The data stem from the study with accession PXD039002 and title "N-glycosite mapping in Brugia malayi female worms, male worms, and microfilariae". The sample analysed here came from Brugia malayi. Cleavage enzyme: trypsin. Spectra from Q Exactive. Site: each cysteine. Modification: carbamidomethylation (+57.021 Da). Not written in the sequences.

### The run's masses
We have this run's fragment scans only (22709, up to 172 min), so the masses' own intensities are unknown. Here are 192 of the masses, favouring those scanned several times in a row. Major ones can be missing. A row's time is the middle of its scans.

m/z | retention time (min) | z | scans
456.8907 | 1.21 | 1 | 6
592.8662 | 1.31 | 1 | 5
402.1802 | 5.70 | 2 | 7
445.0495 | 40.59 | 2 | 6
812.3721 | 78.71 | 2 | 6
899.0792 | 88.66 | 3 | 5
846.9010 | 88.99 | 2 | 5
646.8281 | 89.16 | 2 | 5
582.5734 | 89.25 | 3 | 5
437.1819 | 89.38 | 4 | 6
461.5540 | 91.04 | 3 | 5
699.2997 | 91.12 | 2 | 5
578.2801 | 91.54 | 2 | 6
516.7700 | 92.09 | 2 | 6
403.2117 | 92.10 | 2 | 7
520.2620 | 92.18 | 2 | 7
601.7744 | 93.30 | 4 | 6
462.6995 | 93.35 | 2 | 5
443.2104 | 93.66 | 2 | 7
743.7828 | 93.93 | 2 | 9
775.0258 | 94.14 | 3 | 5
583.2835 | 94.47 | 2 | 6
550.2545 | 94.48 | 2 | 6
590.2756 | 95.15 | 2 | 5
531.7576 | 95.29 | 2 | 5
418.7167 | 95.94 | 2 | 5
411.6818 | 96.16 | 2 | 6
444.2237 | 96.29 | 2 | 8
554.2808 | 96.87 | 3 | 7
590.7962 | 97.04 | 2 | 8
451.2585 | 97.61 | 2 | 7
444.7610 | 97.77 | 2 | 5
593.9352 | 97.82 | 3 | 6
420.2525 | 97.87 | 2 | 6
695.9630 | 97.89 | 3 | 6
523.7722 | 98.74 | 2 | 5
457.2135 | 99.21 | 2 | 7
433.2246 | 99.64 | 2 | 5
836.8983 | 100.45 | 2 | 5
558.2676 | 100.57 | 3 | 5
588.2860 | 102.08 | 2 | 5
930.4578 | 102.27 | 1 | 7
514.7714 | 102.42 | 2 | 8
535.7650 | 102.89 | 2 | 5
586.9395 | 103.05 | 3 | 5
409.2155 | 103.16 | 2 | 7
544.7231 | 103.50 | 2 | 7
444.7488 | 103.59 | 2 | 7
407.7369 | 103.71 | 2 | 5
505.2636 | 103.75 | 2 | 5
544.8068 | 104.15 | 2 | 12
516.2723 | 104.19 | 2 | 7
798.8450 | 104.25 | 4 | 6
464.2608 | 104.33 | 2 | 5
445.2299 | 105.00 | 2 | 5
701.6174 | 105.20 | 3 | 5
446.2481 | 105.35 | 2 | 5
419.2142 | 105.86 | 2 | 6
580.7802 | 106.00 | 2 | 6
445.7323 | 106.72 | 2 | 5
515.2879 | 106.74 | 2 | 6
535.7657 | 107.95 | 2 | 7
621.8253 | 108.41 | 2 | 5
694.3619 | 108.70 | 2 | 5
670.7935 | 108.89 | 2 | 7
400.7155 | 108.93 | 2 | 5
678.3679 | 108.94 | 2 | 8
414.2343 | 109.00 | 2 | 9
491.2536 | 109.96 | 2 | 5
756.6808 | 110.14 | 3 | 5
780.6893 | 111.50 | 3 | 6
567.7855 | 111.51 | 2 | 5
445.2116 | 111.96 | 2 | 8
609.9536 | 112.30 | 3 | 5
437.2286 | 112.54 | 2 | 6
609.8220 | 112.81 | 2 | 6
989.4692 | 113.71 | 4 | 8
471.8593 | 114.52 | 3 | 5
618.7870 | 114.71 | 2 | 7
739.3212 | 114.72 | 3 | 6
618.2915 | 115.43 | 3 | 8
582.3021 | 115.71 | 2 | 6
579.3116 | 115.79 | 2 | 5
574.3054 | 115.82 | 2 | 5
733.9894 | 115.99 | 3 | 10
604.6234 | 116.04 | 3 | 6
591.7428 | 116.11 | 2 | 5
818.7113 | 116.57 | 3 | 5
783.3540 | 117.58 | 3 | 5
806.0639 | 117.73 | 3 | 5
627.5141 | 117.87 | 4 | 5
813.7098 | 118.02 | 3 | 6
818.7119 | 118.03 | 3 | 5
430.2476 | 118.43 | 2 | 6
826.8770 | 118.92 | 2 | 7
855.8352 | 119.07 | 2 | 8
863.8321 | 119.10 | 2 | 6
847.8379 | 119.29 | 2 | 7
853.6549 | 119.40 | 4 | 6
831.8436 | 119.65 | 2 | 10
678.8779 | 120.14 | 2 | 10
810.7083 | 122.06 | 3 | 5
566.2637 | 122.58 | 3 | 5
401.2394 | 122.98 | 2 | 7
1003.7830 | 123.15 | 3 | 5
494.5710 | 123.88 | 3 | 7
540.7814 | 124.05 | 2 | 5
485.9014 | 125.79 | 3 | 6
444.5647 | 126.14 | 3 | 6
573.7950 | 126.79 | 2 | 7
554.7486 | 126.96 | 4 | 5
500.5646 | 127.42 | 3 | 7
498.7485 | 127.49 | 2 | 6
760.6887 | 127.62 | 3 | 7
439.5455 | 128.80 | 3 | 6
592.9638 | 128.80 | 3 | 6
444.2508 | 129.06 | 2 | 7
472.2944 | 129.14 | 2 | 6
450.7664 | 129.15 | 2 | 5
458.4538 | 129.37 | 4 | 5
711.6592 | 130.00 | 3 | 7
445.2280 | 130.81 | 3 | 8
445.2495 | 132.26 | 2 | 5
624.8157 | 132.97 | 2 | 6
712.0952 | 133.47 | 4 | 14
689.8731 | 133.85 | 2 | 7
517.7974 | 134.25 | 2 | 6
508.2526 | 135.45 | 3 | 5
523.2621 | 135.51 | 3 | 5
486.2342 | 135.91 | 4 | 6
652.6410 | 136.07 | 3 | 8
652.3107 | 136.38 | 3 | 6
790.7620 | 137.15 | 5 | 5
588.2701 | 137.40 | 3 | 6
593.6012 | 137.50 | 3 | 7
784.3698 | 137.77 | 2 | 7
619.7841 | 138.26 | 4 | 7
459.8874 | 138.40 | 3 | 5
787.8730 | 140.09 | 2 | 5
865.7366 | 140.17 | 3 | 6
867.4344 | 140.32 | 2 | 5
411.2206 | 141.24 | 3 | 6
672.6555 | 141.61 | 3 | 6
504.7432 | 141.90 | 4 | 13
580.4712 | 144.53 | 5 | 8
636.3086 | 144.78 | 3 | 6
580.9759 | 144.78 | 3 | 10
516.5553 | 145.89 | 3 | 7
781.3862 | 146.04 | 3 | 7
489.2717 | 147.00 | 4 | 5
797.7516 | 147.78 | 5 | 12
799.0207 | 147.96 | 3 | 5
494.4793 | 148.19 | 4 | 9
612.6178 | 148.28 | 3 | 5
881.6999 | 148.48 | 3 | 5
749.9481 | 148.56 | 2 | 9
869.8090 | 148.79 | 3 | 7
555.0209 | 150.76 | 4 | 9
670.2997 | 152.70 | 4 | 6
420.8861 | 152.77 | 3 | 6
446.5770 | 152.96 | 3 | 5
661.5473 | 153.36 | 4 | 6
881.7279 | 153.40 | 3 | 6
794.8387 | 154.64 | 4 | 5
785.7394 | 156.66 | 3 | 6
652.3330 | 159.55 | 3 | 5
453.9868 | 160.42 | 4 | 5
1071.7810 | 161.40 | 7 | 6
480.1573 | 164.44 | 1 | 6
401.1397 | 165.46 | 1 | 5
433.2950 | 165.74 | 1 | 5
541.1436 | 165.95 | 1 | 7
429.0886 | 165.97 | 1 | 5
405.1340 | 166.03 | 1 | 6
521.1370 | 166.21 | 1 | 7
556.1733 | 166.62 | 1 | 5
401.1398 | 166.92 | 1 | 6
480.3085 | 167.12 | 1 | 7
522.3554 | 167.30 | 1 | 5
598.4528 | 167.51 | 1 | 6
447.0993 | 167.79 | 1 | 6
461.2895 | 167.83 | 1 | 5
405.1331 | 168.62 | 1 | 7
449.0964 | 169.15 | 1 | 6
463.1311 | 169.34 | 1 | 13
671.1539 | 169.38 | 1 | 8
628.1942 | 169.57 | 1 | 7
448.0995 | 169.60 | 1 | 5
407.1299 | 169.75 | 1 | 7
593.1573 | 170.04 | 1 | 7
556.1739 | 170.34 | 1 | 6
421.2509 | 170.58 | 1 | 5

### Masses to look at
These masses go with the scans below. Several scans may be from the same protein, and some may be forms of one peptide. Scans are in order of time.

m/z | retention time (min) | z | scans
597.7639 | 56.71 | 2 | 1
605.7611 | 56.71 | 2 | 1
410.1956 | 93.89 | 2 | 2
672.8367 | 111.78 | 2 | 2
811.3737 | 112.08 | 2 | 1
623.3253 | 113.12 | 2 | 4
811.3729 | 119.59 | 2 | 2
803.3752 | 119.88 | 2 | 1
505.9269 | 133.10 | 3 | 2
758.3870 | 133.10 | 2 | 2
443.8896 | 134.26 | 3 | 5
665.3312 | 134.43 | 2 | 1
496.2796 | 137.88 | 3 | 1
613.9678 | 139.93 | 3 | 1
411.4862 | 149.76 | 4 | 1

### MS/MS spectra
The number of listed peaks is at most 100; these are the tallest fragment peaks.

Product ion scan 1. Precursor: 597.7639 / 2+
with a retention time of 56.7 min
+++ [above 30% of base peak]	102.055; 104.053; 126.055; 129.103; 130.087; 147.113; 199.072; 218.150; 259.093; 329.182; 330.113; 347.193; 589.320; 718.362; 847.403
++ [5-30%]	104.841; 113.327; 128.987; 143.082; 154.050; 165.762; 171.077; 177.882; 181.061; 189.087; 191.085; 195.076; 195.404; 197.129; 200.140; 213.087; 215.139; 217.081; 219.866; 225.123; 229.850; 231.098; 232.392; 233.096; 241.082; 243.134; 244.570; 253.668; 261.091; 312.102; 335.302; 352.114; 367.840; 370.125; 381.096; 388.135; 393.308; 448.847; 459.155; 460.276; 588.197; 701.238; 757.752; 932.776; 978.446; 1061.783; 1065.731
Leading candidate: ESMEEEIEAK
Match confidence: 0.99
Protein: BMA-UNC-54 (bma-unc-54.2, A0A0K0JD94)
Identified fragments: 102.06: a1, 104.05: M immonium, 129.10: y1-H2O, 130.09: y1-NH3, 147.11: y1, 189.09: a2, 199.07: b2-H2O, 200.14: y2-H2O, 215.14: int(EI-CO), 217.08: b2, 218.15: y2, 225.12: int(EI-H2O), 231.10: int(EE-CO), 233.10: int(ME-CO), 241.08: int(EE-H2O), 243.13: int(EI), 259.09: int(EE), 261.09: int(ME), 329.18: y3-H2O, 330.11: b3-H2O, 347.19: y3, 370.13: int(EEE-H2O), 388.14: int(EEE), 459.16: b4-H2O, 460.28: y4, 588.20: b5-H2O, 589.32: y5, 718.36: y6, 847.40: y7, 978.45: y8

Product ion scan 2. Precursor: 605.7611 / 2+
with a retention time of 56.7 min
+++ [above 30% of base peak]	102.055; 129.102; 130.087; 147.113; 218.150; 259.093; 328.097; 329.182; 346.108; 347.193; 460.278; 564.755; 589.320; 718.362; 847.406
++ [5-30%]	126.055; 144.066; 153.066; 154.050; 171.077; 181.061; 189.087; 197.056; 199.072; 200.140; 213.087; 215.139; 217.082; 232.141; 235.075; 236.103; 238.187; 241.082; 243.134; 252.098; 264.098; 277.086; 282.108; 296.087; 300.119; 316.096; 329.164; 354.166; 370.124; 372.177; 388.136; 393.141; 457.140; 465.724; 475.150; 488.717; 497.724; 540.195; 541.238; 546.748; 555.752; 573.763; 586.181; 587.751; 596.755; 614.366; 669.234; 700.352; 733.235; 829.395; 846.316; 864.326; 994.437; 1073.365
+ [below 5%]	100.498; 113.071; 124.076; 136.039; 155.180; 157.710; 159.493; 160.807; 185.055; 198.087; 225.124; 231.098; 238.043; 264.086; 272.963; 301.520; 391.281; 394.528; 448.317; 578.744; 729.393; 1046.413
Against scan 1, the neutral mass is about 15.99 Da heavier. Shared peaks include scan 1's b2, y1, y2, y3, y4, y5, y6 and y7. Shifted by that mass: scan 1's y8 to 994.44.
Leading candidate: ESM(ox)EEEIEAK
Match confidence: 0.99
Protein: BMA-UNC-54 (bma-unc-54.2, A0A0K0JD94)
Identified fragments: 102.06: a1, 129.10: y1-H2O, 130.09: y1-NH3, 147.11: y1, 189.09: a2, 199.07: b2-H2O, 200.14: y2-H2O, 215.14: int(EI-CO), 217.08: b2, 218.15: y2, 225.12: int(EI-H2O), 231.10: int(EE-CO), 235.08: int(SM(ox)), 241.08: int(EE-H2O), 243.13: int(EI), 259.09: int(EE), 277.09: int(M(ox)E), 300.12: b3-CH4SO, 329.18: y3-H2O, 346.11: b3-H2O, 347.19: y3, 354.17: int(EEI-H2O), 370.12: int(EEE-H2O), 372.18: int(EEI), 388.14: int(EEE), 460.28: y4, 465.72: y8-CH4SO^2, 475.15: b4-H2O, 488.72: y8-H2O^2, 497.72: y8^2, 541.24: y9^2, 573.76: precursor-CH4SO^2, 589.32: y5, 596.76: precursor-H2O^2, 700.35: y6-H2O, 718.36: y6, 733.24: b6-H2O, 829.40: y7-H2O, 846.32: b7-H2O, 847.41: y7, 864.33: b7, 994.44: y8

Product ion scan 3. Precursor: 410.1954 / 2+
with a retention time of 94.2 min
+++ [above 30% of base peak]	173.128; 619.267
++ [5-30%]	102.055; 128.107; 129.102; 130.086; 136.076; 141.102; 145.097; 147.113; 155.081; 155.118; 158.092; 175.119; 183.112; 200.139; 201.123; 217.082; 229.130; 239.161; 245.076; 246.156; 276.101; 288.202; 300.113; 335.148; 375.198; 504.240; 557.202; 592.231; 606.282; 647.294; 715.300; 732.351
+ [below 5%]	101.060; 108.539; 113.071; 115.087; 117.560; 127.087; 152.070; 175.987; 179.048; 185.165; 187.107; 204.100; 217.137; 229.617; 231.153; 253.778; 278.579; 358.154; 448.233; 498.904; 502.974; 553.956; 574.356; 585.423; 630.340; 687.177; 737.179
Leading candidate: SLDEEAR
Match confidence: 0.99
Protein: BMA-UNC-54 (bma-unc-54.2, A0A0K0JD94)
Identified fragments: 102.06: E immonium, 158.09: y1-NH3, 173.13: a2, 175.12: y1, 183.11: b2-H2O, 201.12: b2, 217.08: int(DE-CO), 229.13: y2-NH3, 245.08: int(DE), 246.16: y2, 375.20: y3, 504.24: y4, 619.27: y5, 732.35: y6

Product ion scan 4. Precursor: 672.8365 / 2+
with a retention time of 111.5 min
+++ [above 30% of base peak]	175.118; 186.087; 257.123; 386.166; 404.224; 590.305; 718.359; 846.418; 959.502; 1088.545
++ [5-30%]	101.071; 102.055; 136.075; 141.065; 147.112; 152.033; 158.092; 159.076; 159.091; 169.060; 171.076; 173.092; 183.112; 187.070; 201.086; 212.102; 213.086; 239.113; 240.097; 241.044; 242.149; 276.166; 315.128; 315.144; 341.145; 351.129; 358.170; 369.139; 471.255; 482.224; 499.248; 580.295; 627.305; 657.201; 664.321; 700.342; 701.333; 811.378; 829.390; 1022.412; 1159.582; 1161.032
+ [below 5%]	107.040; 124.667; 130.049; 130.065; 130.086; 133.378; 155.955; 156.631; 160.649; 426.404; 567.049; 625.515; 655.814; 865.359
Leading candidate: ANAEIQQWQTR
Match confidence: 0.99
Protein: BMA-UNC-54 (bma-unc-54.2, A0A0K0JD94)
Identified fragments: 101.07: Q immonium, 102.06: E immonium, 158.09: a2, 159.09: W immonium, 169.06: b2-NH3, 173.09: int(AE-CO), 175.12: y1, 186.09: b2, 201.09: int(AE), 239.11: b3-H2O, 240.10: b3-NH3, 242.15: int(IQ), 257.12: b3, 276.17: y2, 315.13: int(NAE), 315.14: int(QW), 358.17: a4, 369.14: b4-NH3, 386.17: b4, 404.22: y3, 471.26: a5, 482.22: b5-NH3, 499.25: b5, 580.30: y9^2, 590.31: y4, 627.31: b6, 664.32: precursor-NH3^2, 701.33: y5-NH3, 718.36: y5, 829.39: y6-NH3, 846.42: y6, 959.50: y7, 1088.55: y8, 1159.58: y9

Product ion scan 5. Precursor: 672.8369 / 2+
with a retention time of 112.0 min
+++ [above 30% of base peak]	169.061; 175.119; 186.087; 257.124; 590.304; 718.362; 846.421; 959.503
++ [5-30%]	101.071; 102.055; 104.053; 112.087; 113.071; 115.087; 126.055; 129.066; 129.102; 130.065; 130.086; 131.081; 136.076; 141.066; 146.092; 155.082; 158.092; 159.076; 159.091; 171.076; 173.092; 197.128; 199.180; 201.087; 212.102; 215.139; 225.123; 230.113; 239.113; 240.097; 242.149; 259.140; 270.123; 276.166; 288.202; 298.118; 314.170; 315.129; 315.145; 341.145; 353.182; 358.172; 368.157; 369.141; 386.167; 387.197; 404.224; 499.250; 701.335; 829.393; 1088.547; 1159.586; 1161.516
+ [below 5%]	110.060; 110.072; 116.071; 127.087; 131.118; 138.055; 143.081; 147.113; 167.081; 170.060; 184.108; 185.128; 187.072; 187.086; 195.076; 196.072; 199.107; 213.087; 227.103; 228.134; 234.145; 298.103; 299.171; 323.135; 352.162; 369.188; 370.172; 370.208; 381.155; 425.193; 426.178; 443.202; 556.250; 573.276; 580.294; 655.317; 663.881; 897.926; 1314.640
The same precursor as scan 4. Recurring here: that scan's y3, y4, y5, y6, y7, y8, y9 and y9^2.
Leading candidate: ANAEIQQWQTR
Match confidence: 0.99
Protein: BMA-UNC-54 (bma-unc-54.2, A0A0K0JD94)
Identified fragments: 101.07: Q immonium, 102.06: E immonium, 112.09: R-NH3 immonium, 158.09: a2, 159.09: W immonium, 169.06: b2-NH3, 173.09: int(AE-CO), 175.12: y1, 186.09: b2, 201.09: int(AE), 212.10: int(QT-H2O), 230.11: int(QT), 239.11: b3-H2O, 240.10: b3-NH3, 242.15: int(IQ), 257.12: b3, 259.14: y2-NH3, 276.17: y2, 314.17: int(AEI), 315.13: int(NAE), 315.15: int(QW), 358.17: a4, 368.16: b4-H2O, 369.14: b4-NH3, 370.21: int(IQQ), 386.17: b4, 387.20: y3-NH3, 404.22: y3, 443.20: int(QQW), 499.25: b5, 573.28: y4-NH3, 580.29: y9^2, 590.30: y4, 701.34: y5-NH3, 718.36: y5, 829.39: y6-NH3, 846.42: y6, 959.50: y7, 1088.55: y8, 1159.59: y9

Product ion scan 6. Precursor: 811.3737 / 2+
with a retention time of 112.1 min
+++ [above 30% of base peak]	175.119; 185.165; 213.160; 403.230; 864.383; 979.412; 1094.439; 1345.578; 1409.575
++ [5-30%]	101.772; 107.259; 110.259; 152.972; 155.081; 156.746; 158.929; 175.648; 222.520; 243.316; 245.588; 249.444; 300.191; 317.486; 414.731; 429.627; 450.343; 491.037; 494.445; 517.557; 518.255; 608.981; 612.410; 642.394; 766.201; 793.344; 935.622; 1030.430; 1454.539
Leading candidate: LVSDLDDAQM(ox)DVER
Match confidence: 0.99
Protein: BMA-UNC-54 (bma-unc-54.2, A0A0K0JD94)
Identified fragments: 175.12: y1, 185.17: a2, 213.16: b2, 300.19: b3, 403.23: y3, 518.26: y4, 793.34: y6, 864.38: y7, 979.41: y8, 1094.44: y9, 1345.58: y12-CH4SO, 1409.58: y12

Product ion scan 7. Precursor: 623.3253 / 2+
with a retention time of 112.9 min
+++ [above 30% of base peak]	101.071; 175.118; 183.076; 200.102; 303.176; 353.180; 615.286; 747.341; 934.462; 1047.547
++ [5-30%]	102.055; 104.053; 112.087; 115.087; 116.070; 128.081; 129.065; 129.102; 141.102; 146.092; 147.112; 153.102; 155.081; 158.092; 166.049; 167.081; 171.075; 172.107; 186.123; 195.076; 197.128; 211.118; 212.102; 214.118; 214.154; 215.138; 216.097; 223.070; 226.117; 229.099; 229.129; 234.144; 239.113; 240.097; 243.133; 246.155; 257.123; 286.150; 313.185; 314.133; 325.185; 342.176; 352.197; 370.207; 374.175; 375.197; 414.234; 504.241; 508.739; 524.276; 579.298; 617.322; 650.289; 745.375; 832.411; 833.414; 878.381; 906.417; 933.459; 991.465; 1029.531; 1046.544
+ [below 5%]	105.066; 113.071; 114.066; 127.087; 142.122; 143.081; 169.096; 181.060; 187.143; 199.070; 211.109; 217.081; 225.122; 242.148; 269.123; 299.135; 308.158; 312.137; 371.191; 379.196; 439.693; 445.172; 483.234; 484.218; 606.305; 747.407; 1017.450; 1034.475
Leading candidate: AQLTSQLEEAR
Match confidence: 0.99
Protein: BMA-UNC-54 (bma-unc-54.2, A0A0K0JD94)
Identified fragments: 101.07: Q immonium, 102.06: E immonium, 112.09: R-NH3 immonium, 158.09: y1-NH3, 172.11: a2, 175.12: y1, 183.08: b2-NH3, 200.10: b2, 229.13: y2-NH3, 246.16: y2, 313.19: b3, 353.18: int(QLE-H2O), 371.19: int(QLE), 375.20: y3, 414.23: b4, 504.24: y4, 617.32: y5, 745.38: y6, 832.41: y7, 933.46: y8, 1046.54: y9
Likely also present: QQIMPMTDQR (2+, m/z 624.30): 257.12: b2, 303.18: y2, 370.21: b3, 650.29: y5, 747.34: y6, 878.38: y7, 991.47: y8

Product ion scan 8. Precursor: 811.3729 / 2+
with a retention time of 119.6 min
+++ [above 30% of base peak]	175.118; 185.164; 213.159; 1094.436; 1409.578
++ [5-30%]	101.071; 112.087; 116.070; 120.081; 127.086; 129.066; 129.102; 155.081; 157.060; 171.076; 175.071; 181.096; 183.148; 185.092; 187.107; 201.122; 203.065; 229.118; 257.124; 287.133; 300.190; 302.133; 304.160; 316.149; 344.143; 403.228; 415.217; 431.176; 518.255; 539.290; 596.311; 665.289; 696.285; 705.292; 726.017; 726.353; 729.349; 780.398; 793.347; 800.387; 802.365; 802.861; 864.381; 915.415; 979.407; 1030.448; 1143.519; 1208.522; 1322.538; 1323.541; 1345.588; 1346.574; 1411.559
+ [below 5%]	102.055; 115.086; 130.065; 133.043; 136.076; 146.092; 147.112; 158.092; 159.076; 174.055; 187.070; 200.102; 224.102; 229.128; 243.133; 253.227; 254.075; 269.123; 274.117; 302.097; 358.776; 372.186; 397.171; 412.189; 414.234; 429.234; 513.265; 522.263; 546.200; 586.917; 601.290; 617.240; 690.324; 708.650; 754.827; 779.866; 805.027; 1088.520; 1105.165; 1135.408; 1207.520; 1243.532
The same precursor as scan 6, but 8 min later. Recurring here: that scan's y1, y3, y4, y6, y7, y8, y9 and y12.
Leading candidate: LVSDLDDAQM(ox)DVER
Match confidence: 0.99
Protein: BMA-UNC-54 (bma-unc-54.2, A0A0K0JD94)
Identified fragments: 101.07: Q immonium, 102.06: E immonium, 112.09: R-NH3 immonium, 158.09: y1-NH3, 159.08: int(DA-CO), 175.07: int(SD-CO), 175.12: y1, 185.16: a2, 187.07: int(DA), 187.11: int(VS), 200.10: int(AQ), 201.12: int(DL-CO), 203.07: int(SD), 213.16: b2, 229.12: int(DL), 287.13: y2-NH3, 300.19: b3, 302.10: int(DDA), 302.13: int(VSD), 304.16: y2, 316.15: int(SDL), 344.14: int(DLD), 403.23: y3, 415.22: b4, 431.18: int(SDLD), 518.26: y4, 601.29: y5-CH4SO, 665.29: y5, 696.29: y12-H2O^2, 705.29: y12^2, 729.35: y6-CH4SO, 754.83: y13^2, 793.35: y6, 800.39: y7-CH4SO, 802.37: precursor-H2O^2, 802.86: precursor-NH3^2, 864.38: y7, 915.42: y8-CH4SO, 979.41: y8, 1094.44: y9, 1143.52: y10-CH4SO, 1207.52: y10, 1208.52: y10+i, 1322.54: y11, 1323.54: y11+i, 1345.59: y12-CH4SO, 1409.58: y12

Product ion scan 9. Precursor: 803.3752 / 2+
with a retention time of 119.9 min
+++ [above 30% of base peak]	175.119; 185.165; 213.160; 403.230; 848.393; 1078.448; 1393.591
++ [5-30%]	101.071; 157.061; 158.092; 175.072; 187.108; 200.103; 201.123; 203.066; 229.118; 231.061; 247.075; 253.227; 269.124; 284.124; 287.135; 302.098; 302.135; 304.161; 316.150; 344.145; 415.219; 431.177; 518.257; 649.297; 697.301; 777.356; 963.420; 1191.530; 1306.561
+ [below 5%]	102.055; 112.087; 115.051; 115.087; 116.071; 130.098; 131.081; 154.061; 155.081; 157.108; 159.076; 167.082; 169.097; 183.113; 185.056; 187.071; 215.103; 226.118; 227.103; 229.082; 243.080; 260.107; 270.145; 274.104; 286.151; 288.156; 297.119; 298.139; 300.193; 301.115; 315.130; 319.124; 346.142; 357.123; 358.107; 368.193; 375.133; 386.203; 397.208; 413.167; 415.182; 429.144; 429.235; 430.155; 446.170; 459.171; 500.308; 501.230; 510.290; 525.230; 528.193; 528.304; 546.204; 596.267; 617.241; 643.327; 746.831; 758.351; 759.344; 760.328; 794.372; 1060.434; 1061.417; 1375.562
Compared with scan 8, the neutral mass is about 16.00 Da lighter. The peaks in common include scan 8's b2, b3, b4, y1, y2, y3 and y4. Shifted by that mass: scan 8's y5 to 649.30, y6 to 777.36, y7 to 848.39, y8 to 963.42, y9 to 1078.45.
Leading candidate: LVSDLDDAQMDVER
Match confidence: 0.99
Protein: BMA-UNC-54 (bma-unc-54.2, A0A0K0JD94)
Identified fragments: 101.07: Q immonium, 102.06: E immonium, 112.09: R-NH3 immonium, 157.11: y1-H2O, 158.09: y1-NH3, 159.08: int(DA-CO), 169.10: int(VS-H2O), 175.07: int(SD-CO), 175.12: y1, 185.06: int(SD-H2O), 185.17: a2, 187.07: int(DA), 187.11: int(VS), 200.10: int(AQ), 201.12: int(DL-CO), 203.07: int(SD), 213.16: b2, 215.10: int(DV), 229.12: int(DL), 231.06: int(DD), 247.08: int(MD), 260.11: int(QM), 284.12: int(VSD-H2O), 286.15: y2-H2O, 287.14: y2-NH3, 298.14: int(SDL-H2O), 300.19: b3, 302.10: int(DDA), 302.14: int(VSD), 304.16: y2, 315.13: int(DAQ), 316.15: int(SDL), 344.15: int(DLD), 346.14: int(MDV), 375.13: int(QMD), 386.20: y3-NH3, 397.21: b4-H2O, 403.23: y3, 415.18: int(LDDA), 415.22: b4, 430.16: int(DDAQ), 431.18: int(SDLD), 446.17: int(DAQM), 459.17: int(DLDD), 500.31: a5, 501.23: y4-NH3, 510.29: b5-H2O, 518.26: y4, 528.30: b5, 596.27: y10^2, 643.33: b6, 649.30: y5, 697.30: y12^2, 746.83: y13^2, 758.35: b7, 759.34: y6-H2O, 760.33: y6-NH3, 777.36: y6, 794.37: precursor-H2O^2, 848.39: y7, 963.42: y8, 1060.43: y9-H2O, 1061.42: y9-NH3, 1078.45: y9, 1191.53: y10, 1306.56: y11, 1393.59: y12

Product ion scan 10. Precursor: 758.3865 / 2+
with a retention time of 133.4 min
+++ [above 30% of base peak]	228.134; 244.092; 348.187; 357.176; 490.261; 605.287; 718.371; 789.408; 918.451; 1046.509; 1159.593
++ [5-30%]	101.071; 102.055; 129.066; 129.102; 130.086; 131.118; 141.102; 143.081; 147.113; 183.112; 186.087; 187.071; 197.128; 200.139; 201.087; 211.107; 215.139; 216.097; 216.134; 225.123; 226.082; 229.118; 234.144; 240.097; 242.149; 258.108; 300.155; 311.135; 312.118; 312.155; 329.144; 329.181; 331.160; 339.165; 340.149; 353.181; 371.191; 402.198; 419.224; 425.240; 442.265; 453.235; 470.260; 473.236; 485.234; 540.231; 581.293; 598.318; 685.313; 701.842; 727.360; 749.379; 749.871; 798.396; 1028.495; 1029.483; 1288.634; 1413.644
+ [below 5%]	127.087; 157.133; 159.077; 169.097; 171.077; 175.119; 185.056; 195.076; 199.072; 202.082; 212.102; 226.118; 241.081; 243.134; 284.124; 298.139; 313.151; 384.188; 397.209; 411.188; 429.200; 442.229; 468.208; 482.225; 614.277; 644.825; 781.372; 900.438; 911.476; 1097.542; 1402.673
Leading candidate: INELQEALDAANSK
Match confidence: 0.99
Protein: BMA-UNC-54 (bma-unc-54.2, A0A0K0JD94)
Identified fragments: 101.07: Q immonium, 102.06: E immonium, 129.10: y1-H2O, 130.09: y1-NH3, 143.08: int(AA), 147.11: y1, 159.08: int(DA-CO), 186.09: int(AN), 187.07: int(DA), 200.14: a2, 201.09: int(EA), 202.08: int(NS), 211.11: b2-NH3, 215.14: int(EL-CO), 216.10: int(NE-CO), 216.13: y2-H2O, 225.12: int(EL-H2O), 226.08: int(NE-H2O), 228.13: b2, 229.12: int(LD), 234.14: y2, 240.10: int(QE-H2O), 242.15: int(LQ), 243.13: int(EL), 244.09: int(NE), 258.11: int(QE), 300.16: int(ALD), 311.14: int(QEA-H2O), 329.14: int(QEA), 329.18: a3, 331.16: y3-NH3, 339.17: b3-H2O, 340.15: b3-NH3, 348.19: y3, 353.18: int(ELQ-H2O), 357.18: b3, 371.19: int(ELQ), 402.20: y4-NH3, 419.22: y4, 429.20: int(EALD), 442.23: int(LQEA), 442.27: a4, 453.24: b4-NH3, 470.26: b4, 473.24: y5-NH3, 485.23: int(NELQ), 490.26: y5, 581.29: b5-NH3, 598.32: b5, 605.29: y6, 644.83: y12^2, 701.84: y13^2, 718.37: y7, 727.36: b6, 749.38: precursor-H2O^2, 749.87: precursor-NH3^2, 781.37: b7-NH3, 789.41: y8, 798.40: b7, 900.44: y9-H2O, 911.48: b8, 918.45: y9, 1028.50: y10-H2O, 1029.48: y10-NH3, 1046.51: y10, 1097.54: b10, 1159.59: y11, 1288.63: y12, 1402.67: y13

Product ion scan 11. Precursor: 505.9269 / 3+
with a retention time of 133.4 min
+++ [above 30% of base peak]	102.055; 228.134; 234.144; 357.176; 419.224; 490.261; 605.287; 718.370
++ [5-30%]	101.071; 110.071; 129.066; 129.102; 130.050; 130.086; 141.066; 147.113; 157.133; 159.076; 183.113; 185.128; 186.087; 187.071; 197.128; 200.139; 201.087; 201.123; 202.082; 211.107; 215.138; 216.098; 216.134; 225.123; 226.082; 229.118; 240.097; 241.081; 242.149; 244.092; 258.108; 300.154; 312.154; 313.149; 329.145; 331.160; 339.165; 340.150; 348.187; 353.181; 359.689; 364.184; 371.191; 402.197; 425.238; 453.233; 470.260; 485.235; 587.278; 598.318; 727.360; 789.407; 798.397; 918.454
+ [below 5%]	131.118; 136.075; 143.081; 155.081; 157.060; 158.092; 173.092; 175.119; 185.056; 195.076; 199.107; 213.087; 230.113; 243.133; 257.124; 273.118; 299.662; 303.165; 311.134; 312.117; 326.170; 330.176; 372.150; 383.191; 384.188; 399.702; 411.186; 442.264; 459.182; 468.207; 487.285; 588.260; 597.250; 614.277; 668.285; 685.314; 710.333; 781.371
The same neutral mass as scan 10, in a different charge state and at about the same time. The peaks in common include scan 10's y2, y3, y4, y5, y6, y7, y8 and y9.
Leading candidate: INELQEALDAANSK
Match confidence: 0.99
Protein: BMA-UNC-54 (bma-unc-54.2, A0A0K0JD94)
Identified fragments: 101.07: Q immonium, 102.06: E immonium, 129.10: y1-H2O, 130.09: y1-NH3, 143.08: int(AA), 147.11: y1, 157.13: int(AL-CO), 158.09: int(AN-CO), 159.08: int(DA-CO), 173.09: int(EA-CO), 185.13: int(AL), 186.09: int(AN), 187.07: int(DA), 200.14: a2, 201.09: int(EA), 201.12: int(LD-CO), 202.08: int(NS), 211.11: b2-NH3, 215.14: int(EL-CO), 216.10: int(NE-CO), 216.13: y2-H2O, 225.12: int(EL-H2O), 226.08: int(NE-H2O), 228.13: b2, 229.12: int(LD), 230.11: int(QE-CO), 234.14: y2, 240.10: int(QE-H2O), 242.15: int(LQ), 243.13: int(EL), 244.09: int(NE), 257.12: int(AAN), 258.11: int(QE), 273.12: int(ANS), 300.15: int(ALD), 311.13: int(QEA-H2O), 329.15: int(QEA), 330.18: y3-H2O, 331.16: y3-NH3, 339.17: b3-H2O, 340.15: b3-NH3, 348.19: y3, 353.18: int(ELQ-H2O), 357.18: b3, 359.69: y7^2, 371.19: int(ELQ), 372.15: int(DAAN), 402.20: y4-NH3, 419.22: y4, 442.26: a4, 453.23: b4-NH3, 470.26: b4, 485.24: int(NELQ), 490.26: y5, 587.28: y6-H2O, 588.26: y6-NH3, 598.32: b5, 605.29: y6, 710.33: b6-NH3, 718.37: y7, 727.36: b6, 781.37: b7-NH3, 789.41: y8, 798.40: b7, 918.45: y9

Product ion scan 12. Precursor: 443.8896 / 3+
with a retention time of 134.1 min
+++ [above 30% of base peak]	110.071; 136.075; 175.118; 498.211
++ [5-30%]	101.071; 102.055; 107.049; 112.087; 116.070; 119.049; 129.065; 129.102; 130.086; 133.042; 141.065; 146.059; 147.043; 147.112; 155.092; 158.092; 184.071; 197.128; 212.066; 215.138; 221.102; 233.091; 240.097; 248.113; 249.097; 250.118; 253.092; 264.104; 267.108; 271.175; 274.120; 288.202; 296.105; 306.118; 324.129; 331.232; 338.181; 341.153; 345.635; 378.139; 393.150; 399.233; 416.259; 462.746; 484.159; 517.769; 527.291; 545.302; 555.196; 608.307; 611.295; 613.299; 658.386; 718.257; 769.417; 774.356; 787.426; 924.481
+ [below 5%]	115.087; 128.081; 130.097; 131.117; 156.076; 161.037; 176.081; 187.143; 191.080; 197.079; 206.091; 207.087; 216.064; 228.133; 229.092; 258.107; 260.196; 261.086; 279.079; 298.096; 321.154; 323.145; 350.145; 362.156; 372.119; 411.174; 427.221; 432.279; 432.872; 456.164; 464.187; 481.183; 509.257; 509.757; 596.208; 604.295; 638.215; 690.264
Leading candidate: NYQHEIEQIR
Match confidence: 0.99
Protein: BMA-UNC-54 (bma-unc-54.2, A0A0K0JD94)
Identified fragments: 101.07: Q immonium, 102.06: E immonium, 110.07: H immonium, 112.09: R-NH3 immonium, 136.08: Y immonium, 158.09: y1-NH3, 175.12: y1, 250.12: a2, 261.09: b2-NH3, 271.18: y2-NH3, 288.20: y2, 399.23: y3-NH3, 416.26: y3, 462.75: y7^2, 517.77: y8-H2O^2, 527.29: y4-H2O, 545.30: y4, 608.31: y9^2, 658.39: y5, 769.42: y6-H2O, 787.43: y6, 924.48: y7
Likely also present: ADHCAYLCYR (3+, m/z 443.52): 324.13: b3, 338.18: y2, 484.16: b4, 498.21: y3, 555.20: b5, 611.30: y4, 718.26: b6, 774.36: y5

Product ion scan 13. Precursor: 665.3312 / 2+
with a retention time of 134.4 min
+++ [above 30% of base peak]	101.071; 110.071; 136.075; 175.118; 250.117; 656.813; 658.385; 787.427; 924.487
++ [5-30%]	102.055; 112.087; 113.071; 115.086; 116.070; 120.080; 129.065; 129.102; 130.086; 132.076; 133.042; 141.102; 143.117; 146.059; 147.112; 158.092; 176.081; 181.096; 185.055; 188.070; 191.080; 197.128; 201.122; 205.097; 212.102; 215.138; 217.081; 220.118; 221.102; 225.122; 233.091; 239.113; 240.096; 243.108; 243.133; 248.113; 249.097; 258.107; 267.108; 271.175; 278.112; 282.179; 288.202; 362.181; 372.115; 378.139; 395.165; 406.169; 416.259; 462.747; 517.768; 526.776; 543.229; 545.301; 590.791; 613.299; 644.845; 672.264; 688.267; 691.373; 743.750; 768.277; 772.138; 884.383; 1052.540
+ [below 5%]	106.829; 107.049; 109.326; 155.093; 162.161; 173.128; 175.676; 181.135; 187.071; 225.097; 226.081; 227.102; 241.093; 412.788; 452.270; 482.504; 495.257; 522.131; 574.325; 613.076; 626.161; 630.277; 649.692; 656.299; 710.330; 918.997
The same neutral mass as scan 12, in a different charge state and at about the same time. The peaks in common include that scan's y1, y2, y3, y4, y5, y6, y7 and y7^2.
Leading candidate: NYQHEIEQIR
Match confidence: 0.99
Protein: BMA-UNC-54 (bma-unc-54.2, A0A0K0JD94)
Identified fragments: 101.07: Q immonium, 102.06: E immonium, 110.07: H immonium, 112.09: R-NH3 immonium, 136.08: Y immonium, 158.09: y1-NH3, 175.12: y1, 215.14: int(EI-CO), 225.12: int(EI-H2O), 239.11: int(HE-CO), 240.10: int(EQ-H2O), 243.13: int(EI), 249.10: int(HE-H2O), 250.12: a2, 258.11: int(EQ), 267.11: int(HE), 271.18: y2-NH3, 278.11: b2, 288.20: y2, 395.17: int(QHE), 406.17: b3, 416.26: y3, 462.75: y7^2, 517.77: y8-H2O^2, 526.78: y8^2, 543.23: b4, 545.30: y4, 656.81: precursor-NH3^2, 658.39: y5, 672.26: b5, 787.43: y6, 924.49: y7, 1052.54: y8

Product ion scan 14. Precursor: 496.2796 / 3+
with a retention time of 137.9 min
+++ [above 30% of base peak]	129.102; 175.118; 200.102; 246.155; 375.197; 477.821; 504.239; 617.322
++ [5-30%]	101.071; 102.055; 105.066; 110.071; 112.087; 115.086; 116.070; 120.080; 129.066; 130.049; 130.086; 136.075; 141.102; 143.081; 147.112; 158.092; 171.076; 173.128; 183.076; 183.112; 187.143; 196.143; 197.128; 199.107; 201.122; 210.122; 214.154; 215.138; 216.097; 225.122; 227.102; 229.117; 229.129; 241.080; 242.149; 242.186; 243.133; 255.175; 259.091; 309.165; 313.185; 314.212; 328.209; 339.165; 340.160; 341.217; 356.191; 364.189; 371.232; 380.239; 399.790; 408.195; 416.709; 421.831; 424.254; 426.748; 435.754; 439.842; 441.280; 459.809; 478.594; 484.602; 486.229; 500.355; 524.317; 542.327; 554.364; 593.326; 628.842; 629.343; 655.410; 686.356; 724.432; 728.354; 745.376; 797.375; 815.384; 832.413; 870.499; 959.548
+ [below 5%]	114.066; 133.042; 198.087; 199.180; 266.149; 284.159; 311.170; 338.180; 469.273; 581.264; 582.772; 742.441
Against scan 7, the neutral mass is about 241.18 Da heavier. The peaks in common include that scan's y1, y2, y3, y4, y5, y6 and y7. Shifted by that mass: scan 7's b2 to 441.28 (b4 here), b3 to 554.36 (b5 here), b4 to 655.41 (b6 here).
Leading candidate: LKAQLTSQLEEAR
Match confidence: 0.98
Protein: BMA-UNC-54 (bma-unc-54.2, A0A0K0JD94)
Identified fragments: 101.07: Q immonium, 102.06: E immonium, 112.09: R-NH3 immonium, 158.09: y1-NH3, 175.12: y1, 187.14: int(LT-CO), 197.13: int(LT-H2O), 198.09: int(SQ-H2O), 200.10: int(AQ), 214.15: int(QL-CO), 215.14: int(LT), 216.10: int(SQ), 225.12: int(LE-H2O), 229.13: y2-NH3, 241.08: int(EE-H2O), 242.15: int(QL), 242.19: b2, 243.13: int(LE), 246.16: y2, 259.09: int(EE), 309.17: y5^2, 313.19: int(AQL), 328.21: b6^2, 364.19: y6-H2O^2, 375.20: y3, 408.20: y7-NH3^2, 416.71: y7^2, 424.25: b4-NH3, 426.75: b8-H2O^2, 435.75: b8^2, 441.28: b4, 486.23: y4-H2O, 504.24: y4, 554.36: b5, 617.32: y5, 655.41: b6, 724.43: b7-H2O, 728.35: y6-NH3, 742.44: b7, 745.38: y6, 815.38: y7-NH3, 832.41: y7, 870.50: b8

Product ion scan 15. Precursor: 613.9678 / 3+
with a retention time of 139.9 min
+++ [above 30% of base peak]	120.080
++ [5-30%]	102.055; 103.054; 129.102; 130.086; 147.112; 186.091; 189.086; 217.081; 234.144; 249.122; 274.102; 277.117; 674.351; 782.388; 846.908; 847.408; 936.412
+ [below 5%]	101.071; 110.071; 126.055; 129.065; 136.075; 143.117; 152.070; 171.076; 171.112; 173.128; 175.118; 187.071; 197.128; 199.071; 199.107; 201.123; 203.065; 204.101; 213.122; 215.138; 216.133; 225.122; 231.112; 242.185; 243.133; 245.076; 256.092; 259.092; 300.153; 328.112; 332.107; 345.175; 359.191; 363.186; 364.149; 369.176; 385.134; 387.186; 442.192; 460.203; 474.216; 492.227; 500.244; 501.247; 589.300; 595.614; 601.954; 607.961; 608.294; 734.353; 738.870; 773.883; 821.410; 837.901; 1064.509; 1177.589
Leading candidate: FESEGLLKSDELEESK
Match confidence: 0.99
Protein: BMA-UNC-54 (bma-unc-54.2, A0A0K0JD94)
Identified fragments: 102.06: E immonium, 120.08: F immonium, 129.10: y1-H2O, 130.09: y1-NH3, 143.12: int(GL-CO), 147.11: y1, 171.11: int(GL), 187.07: int(EG), 189.09: int(ES-CO), 199.07: int(ES-H2O), 203.07: int(SD), 215.14: int(EL-CO), 216.13: y2-H2O, 217.08: int(ES), 225.12: int(EL-H2O), 234.14: y2, 242.19: int(LK), 243.13: int(EL), 245.08: int(DE), 249.12: a2, 256.09: int(SEG-H2O), 259.09: int(EE), 274.10: int(SEG), 277.12: b2, 300.15: int(EGL), 332.11: int(SDE), 345.18: y3-H2O, 363.19: y3, 364.15: b3, 387.19: int(SEGL), 460.20: int(KSDE), 474.22: y4-H2O, 492.23: y4, 589.30: y10^2, 607.96: precursor-H2O^3, 608.29: precursor-NH3^3, 674.35: y12^2, 734.35: y6, 738.87: y13^2, 782.39: y14^2, 837.90: y15-H2O^2, 846.91: y15^2, 847.41: y15^2+i, 936.41: y8, 1064.51: y9, 1177.59: y10

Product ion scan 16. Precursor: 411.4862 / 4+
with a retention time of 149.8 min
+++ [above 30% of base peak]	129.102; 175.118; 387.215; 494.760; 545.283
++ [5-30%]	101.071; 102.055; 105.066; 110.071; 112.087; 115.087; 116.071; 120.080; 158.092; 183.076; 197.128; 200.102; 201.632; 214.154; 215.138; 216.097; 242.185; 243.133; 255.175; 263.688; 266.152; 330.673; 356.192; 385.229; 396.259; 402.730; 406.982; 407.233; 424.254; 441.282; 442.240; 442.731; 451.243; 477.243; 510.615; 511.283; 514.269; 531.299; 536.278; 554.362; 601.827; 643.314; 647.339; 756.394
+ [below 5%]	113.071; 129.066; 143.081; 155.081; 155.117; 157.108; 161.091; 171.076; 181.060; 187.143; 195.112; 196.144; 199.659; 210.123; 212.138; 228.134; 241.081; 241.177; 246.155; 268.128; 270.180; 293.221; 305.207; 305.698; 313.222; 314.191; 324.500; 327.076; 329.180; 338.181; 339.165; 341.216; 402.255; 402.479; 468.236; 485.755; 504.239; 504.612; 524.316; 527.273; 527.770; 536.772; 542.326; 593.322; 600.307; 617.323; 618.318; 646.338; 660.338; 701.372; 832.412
Compared with scan 14, this peptide measures about 156.10 Da heavier. Recurring here: that scan's b2, b4, b5 and y1. Moved by the same mass, divided by the ion's charge: scan 14's y2 to 402.26 (y3 here), y3 to 531.30 (y4 here), y4 to 660.34 (y5 here), y5^2 to 387.22 (y6^2 here), y7^2 to 494.76 (y8^2 here).
Leading candidate: LKAQLTSQLEEARR
Match confidence: 0.99
Protein: BMA-UNC-54 (bma-unc-54.2, A0A0K0JD94)
Identified fragments: 101.07: Q immonium, 102.06: E immonium, 112.09: R-NH3 immonium, 157.11: y1-H2O, 158.09: y1-NH3, 175.12: y1, 187.14: int(LT-CO), 197.13: int(LT-H2O), 200.10: int(AQ), 201.63: y3^2, 212.14: b4-H2O^2, 215.14: int(LT), 216.10: int(SQ), 242.19: b2, 243.13: int(LE), 266.15: y4^2, 313.22: b3, 314.19: y2-NH3, 329.18: int(SQL), 330.67: y5^2, 385.23: y3-NH3, 387.22: y6^2, 402.26: y3, 406.98: precursor-H2O^4, 407.23: precursor-H2O^4+i, 424.25: b4-NH3, 441.28: b4, 442.24: y7-H2O^2, 442.73: y7-NH3^2, 451.24: y7^2, 485.76: y8-H2O^2, 494.76: y8^2, 510.62: y13^3, 514.27: y4-NH3, 531.30: y4, 536.28: y9-H2O^2, 536.77: y9-NH3^2, 545.28: y9^2, 554.36: b5, 601.83: y10^2, 643.31: y5-NH3, 660.34: y5, 701.37: y12^2, 756.39: y6-NH3

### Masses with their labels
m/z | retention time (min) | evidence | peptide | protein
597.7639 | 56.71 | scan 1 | ESMEEEIEAK | bma-unc-54.2
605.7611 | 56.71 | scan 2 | ESM(ox)EEEIEAK | bma-unc-54.2
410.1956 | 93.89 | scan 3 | SLDEEAR | bma-unc-54.2
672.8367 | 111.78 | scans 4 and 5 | ANAEIQQWQTR | bma-unc-54.2
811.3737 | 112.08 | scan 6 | LVSDLDDAQM(ox)DVER | bma-unc-54.2
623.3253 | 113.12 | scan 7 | AQLTSQLEEAR | bma-unc-54.2
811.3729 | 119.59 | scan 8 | LVSDLDDAQM(ox)DVER | bma-unc-54.2
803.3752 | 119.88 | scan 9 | LVSDLDDAQMDVER | bma-unc-54.2
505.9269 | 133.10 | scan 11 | INELQEALDAANSK | bma-unc-54.2
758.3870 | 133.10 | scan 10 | INELQEALDAANSK | bma-unc-54.2
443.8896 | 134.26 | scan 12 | NYQHEIEQIR | bma-unc-54.2
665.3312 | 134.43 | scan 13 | NYQHEIEQIR | bma-unc-54.2
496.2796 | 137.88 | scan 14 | LKAQLTSQLEEAR | bma-unc-54.2
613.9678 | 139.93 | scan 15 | FESEGLLKSDELEESK | bma-unc-54.2
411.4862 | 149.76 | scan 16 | LKAQLTSQLEEARR | bma-unc-54.2

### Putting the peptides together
- Scans 1, 2, 3, 4, 5, 6, 7, 8, 9, 10, 11, 12, 13, 14, 15 and 16: 10 peptides of BMA-UNC-54 (bma-unc-54.2, A0A0K0JD94). These scans cover residues 1311-1331, 1342-1361, 1371-1397, 1404-1417 and 1428-1441 of its 1957 residues.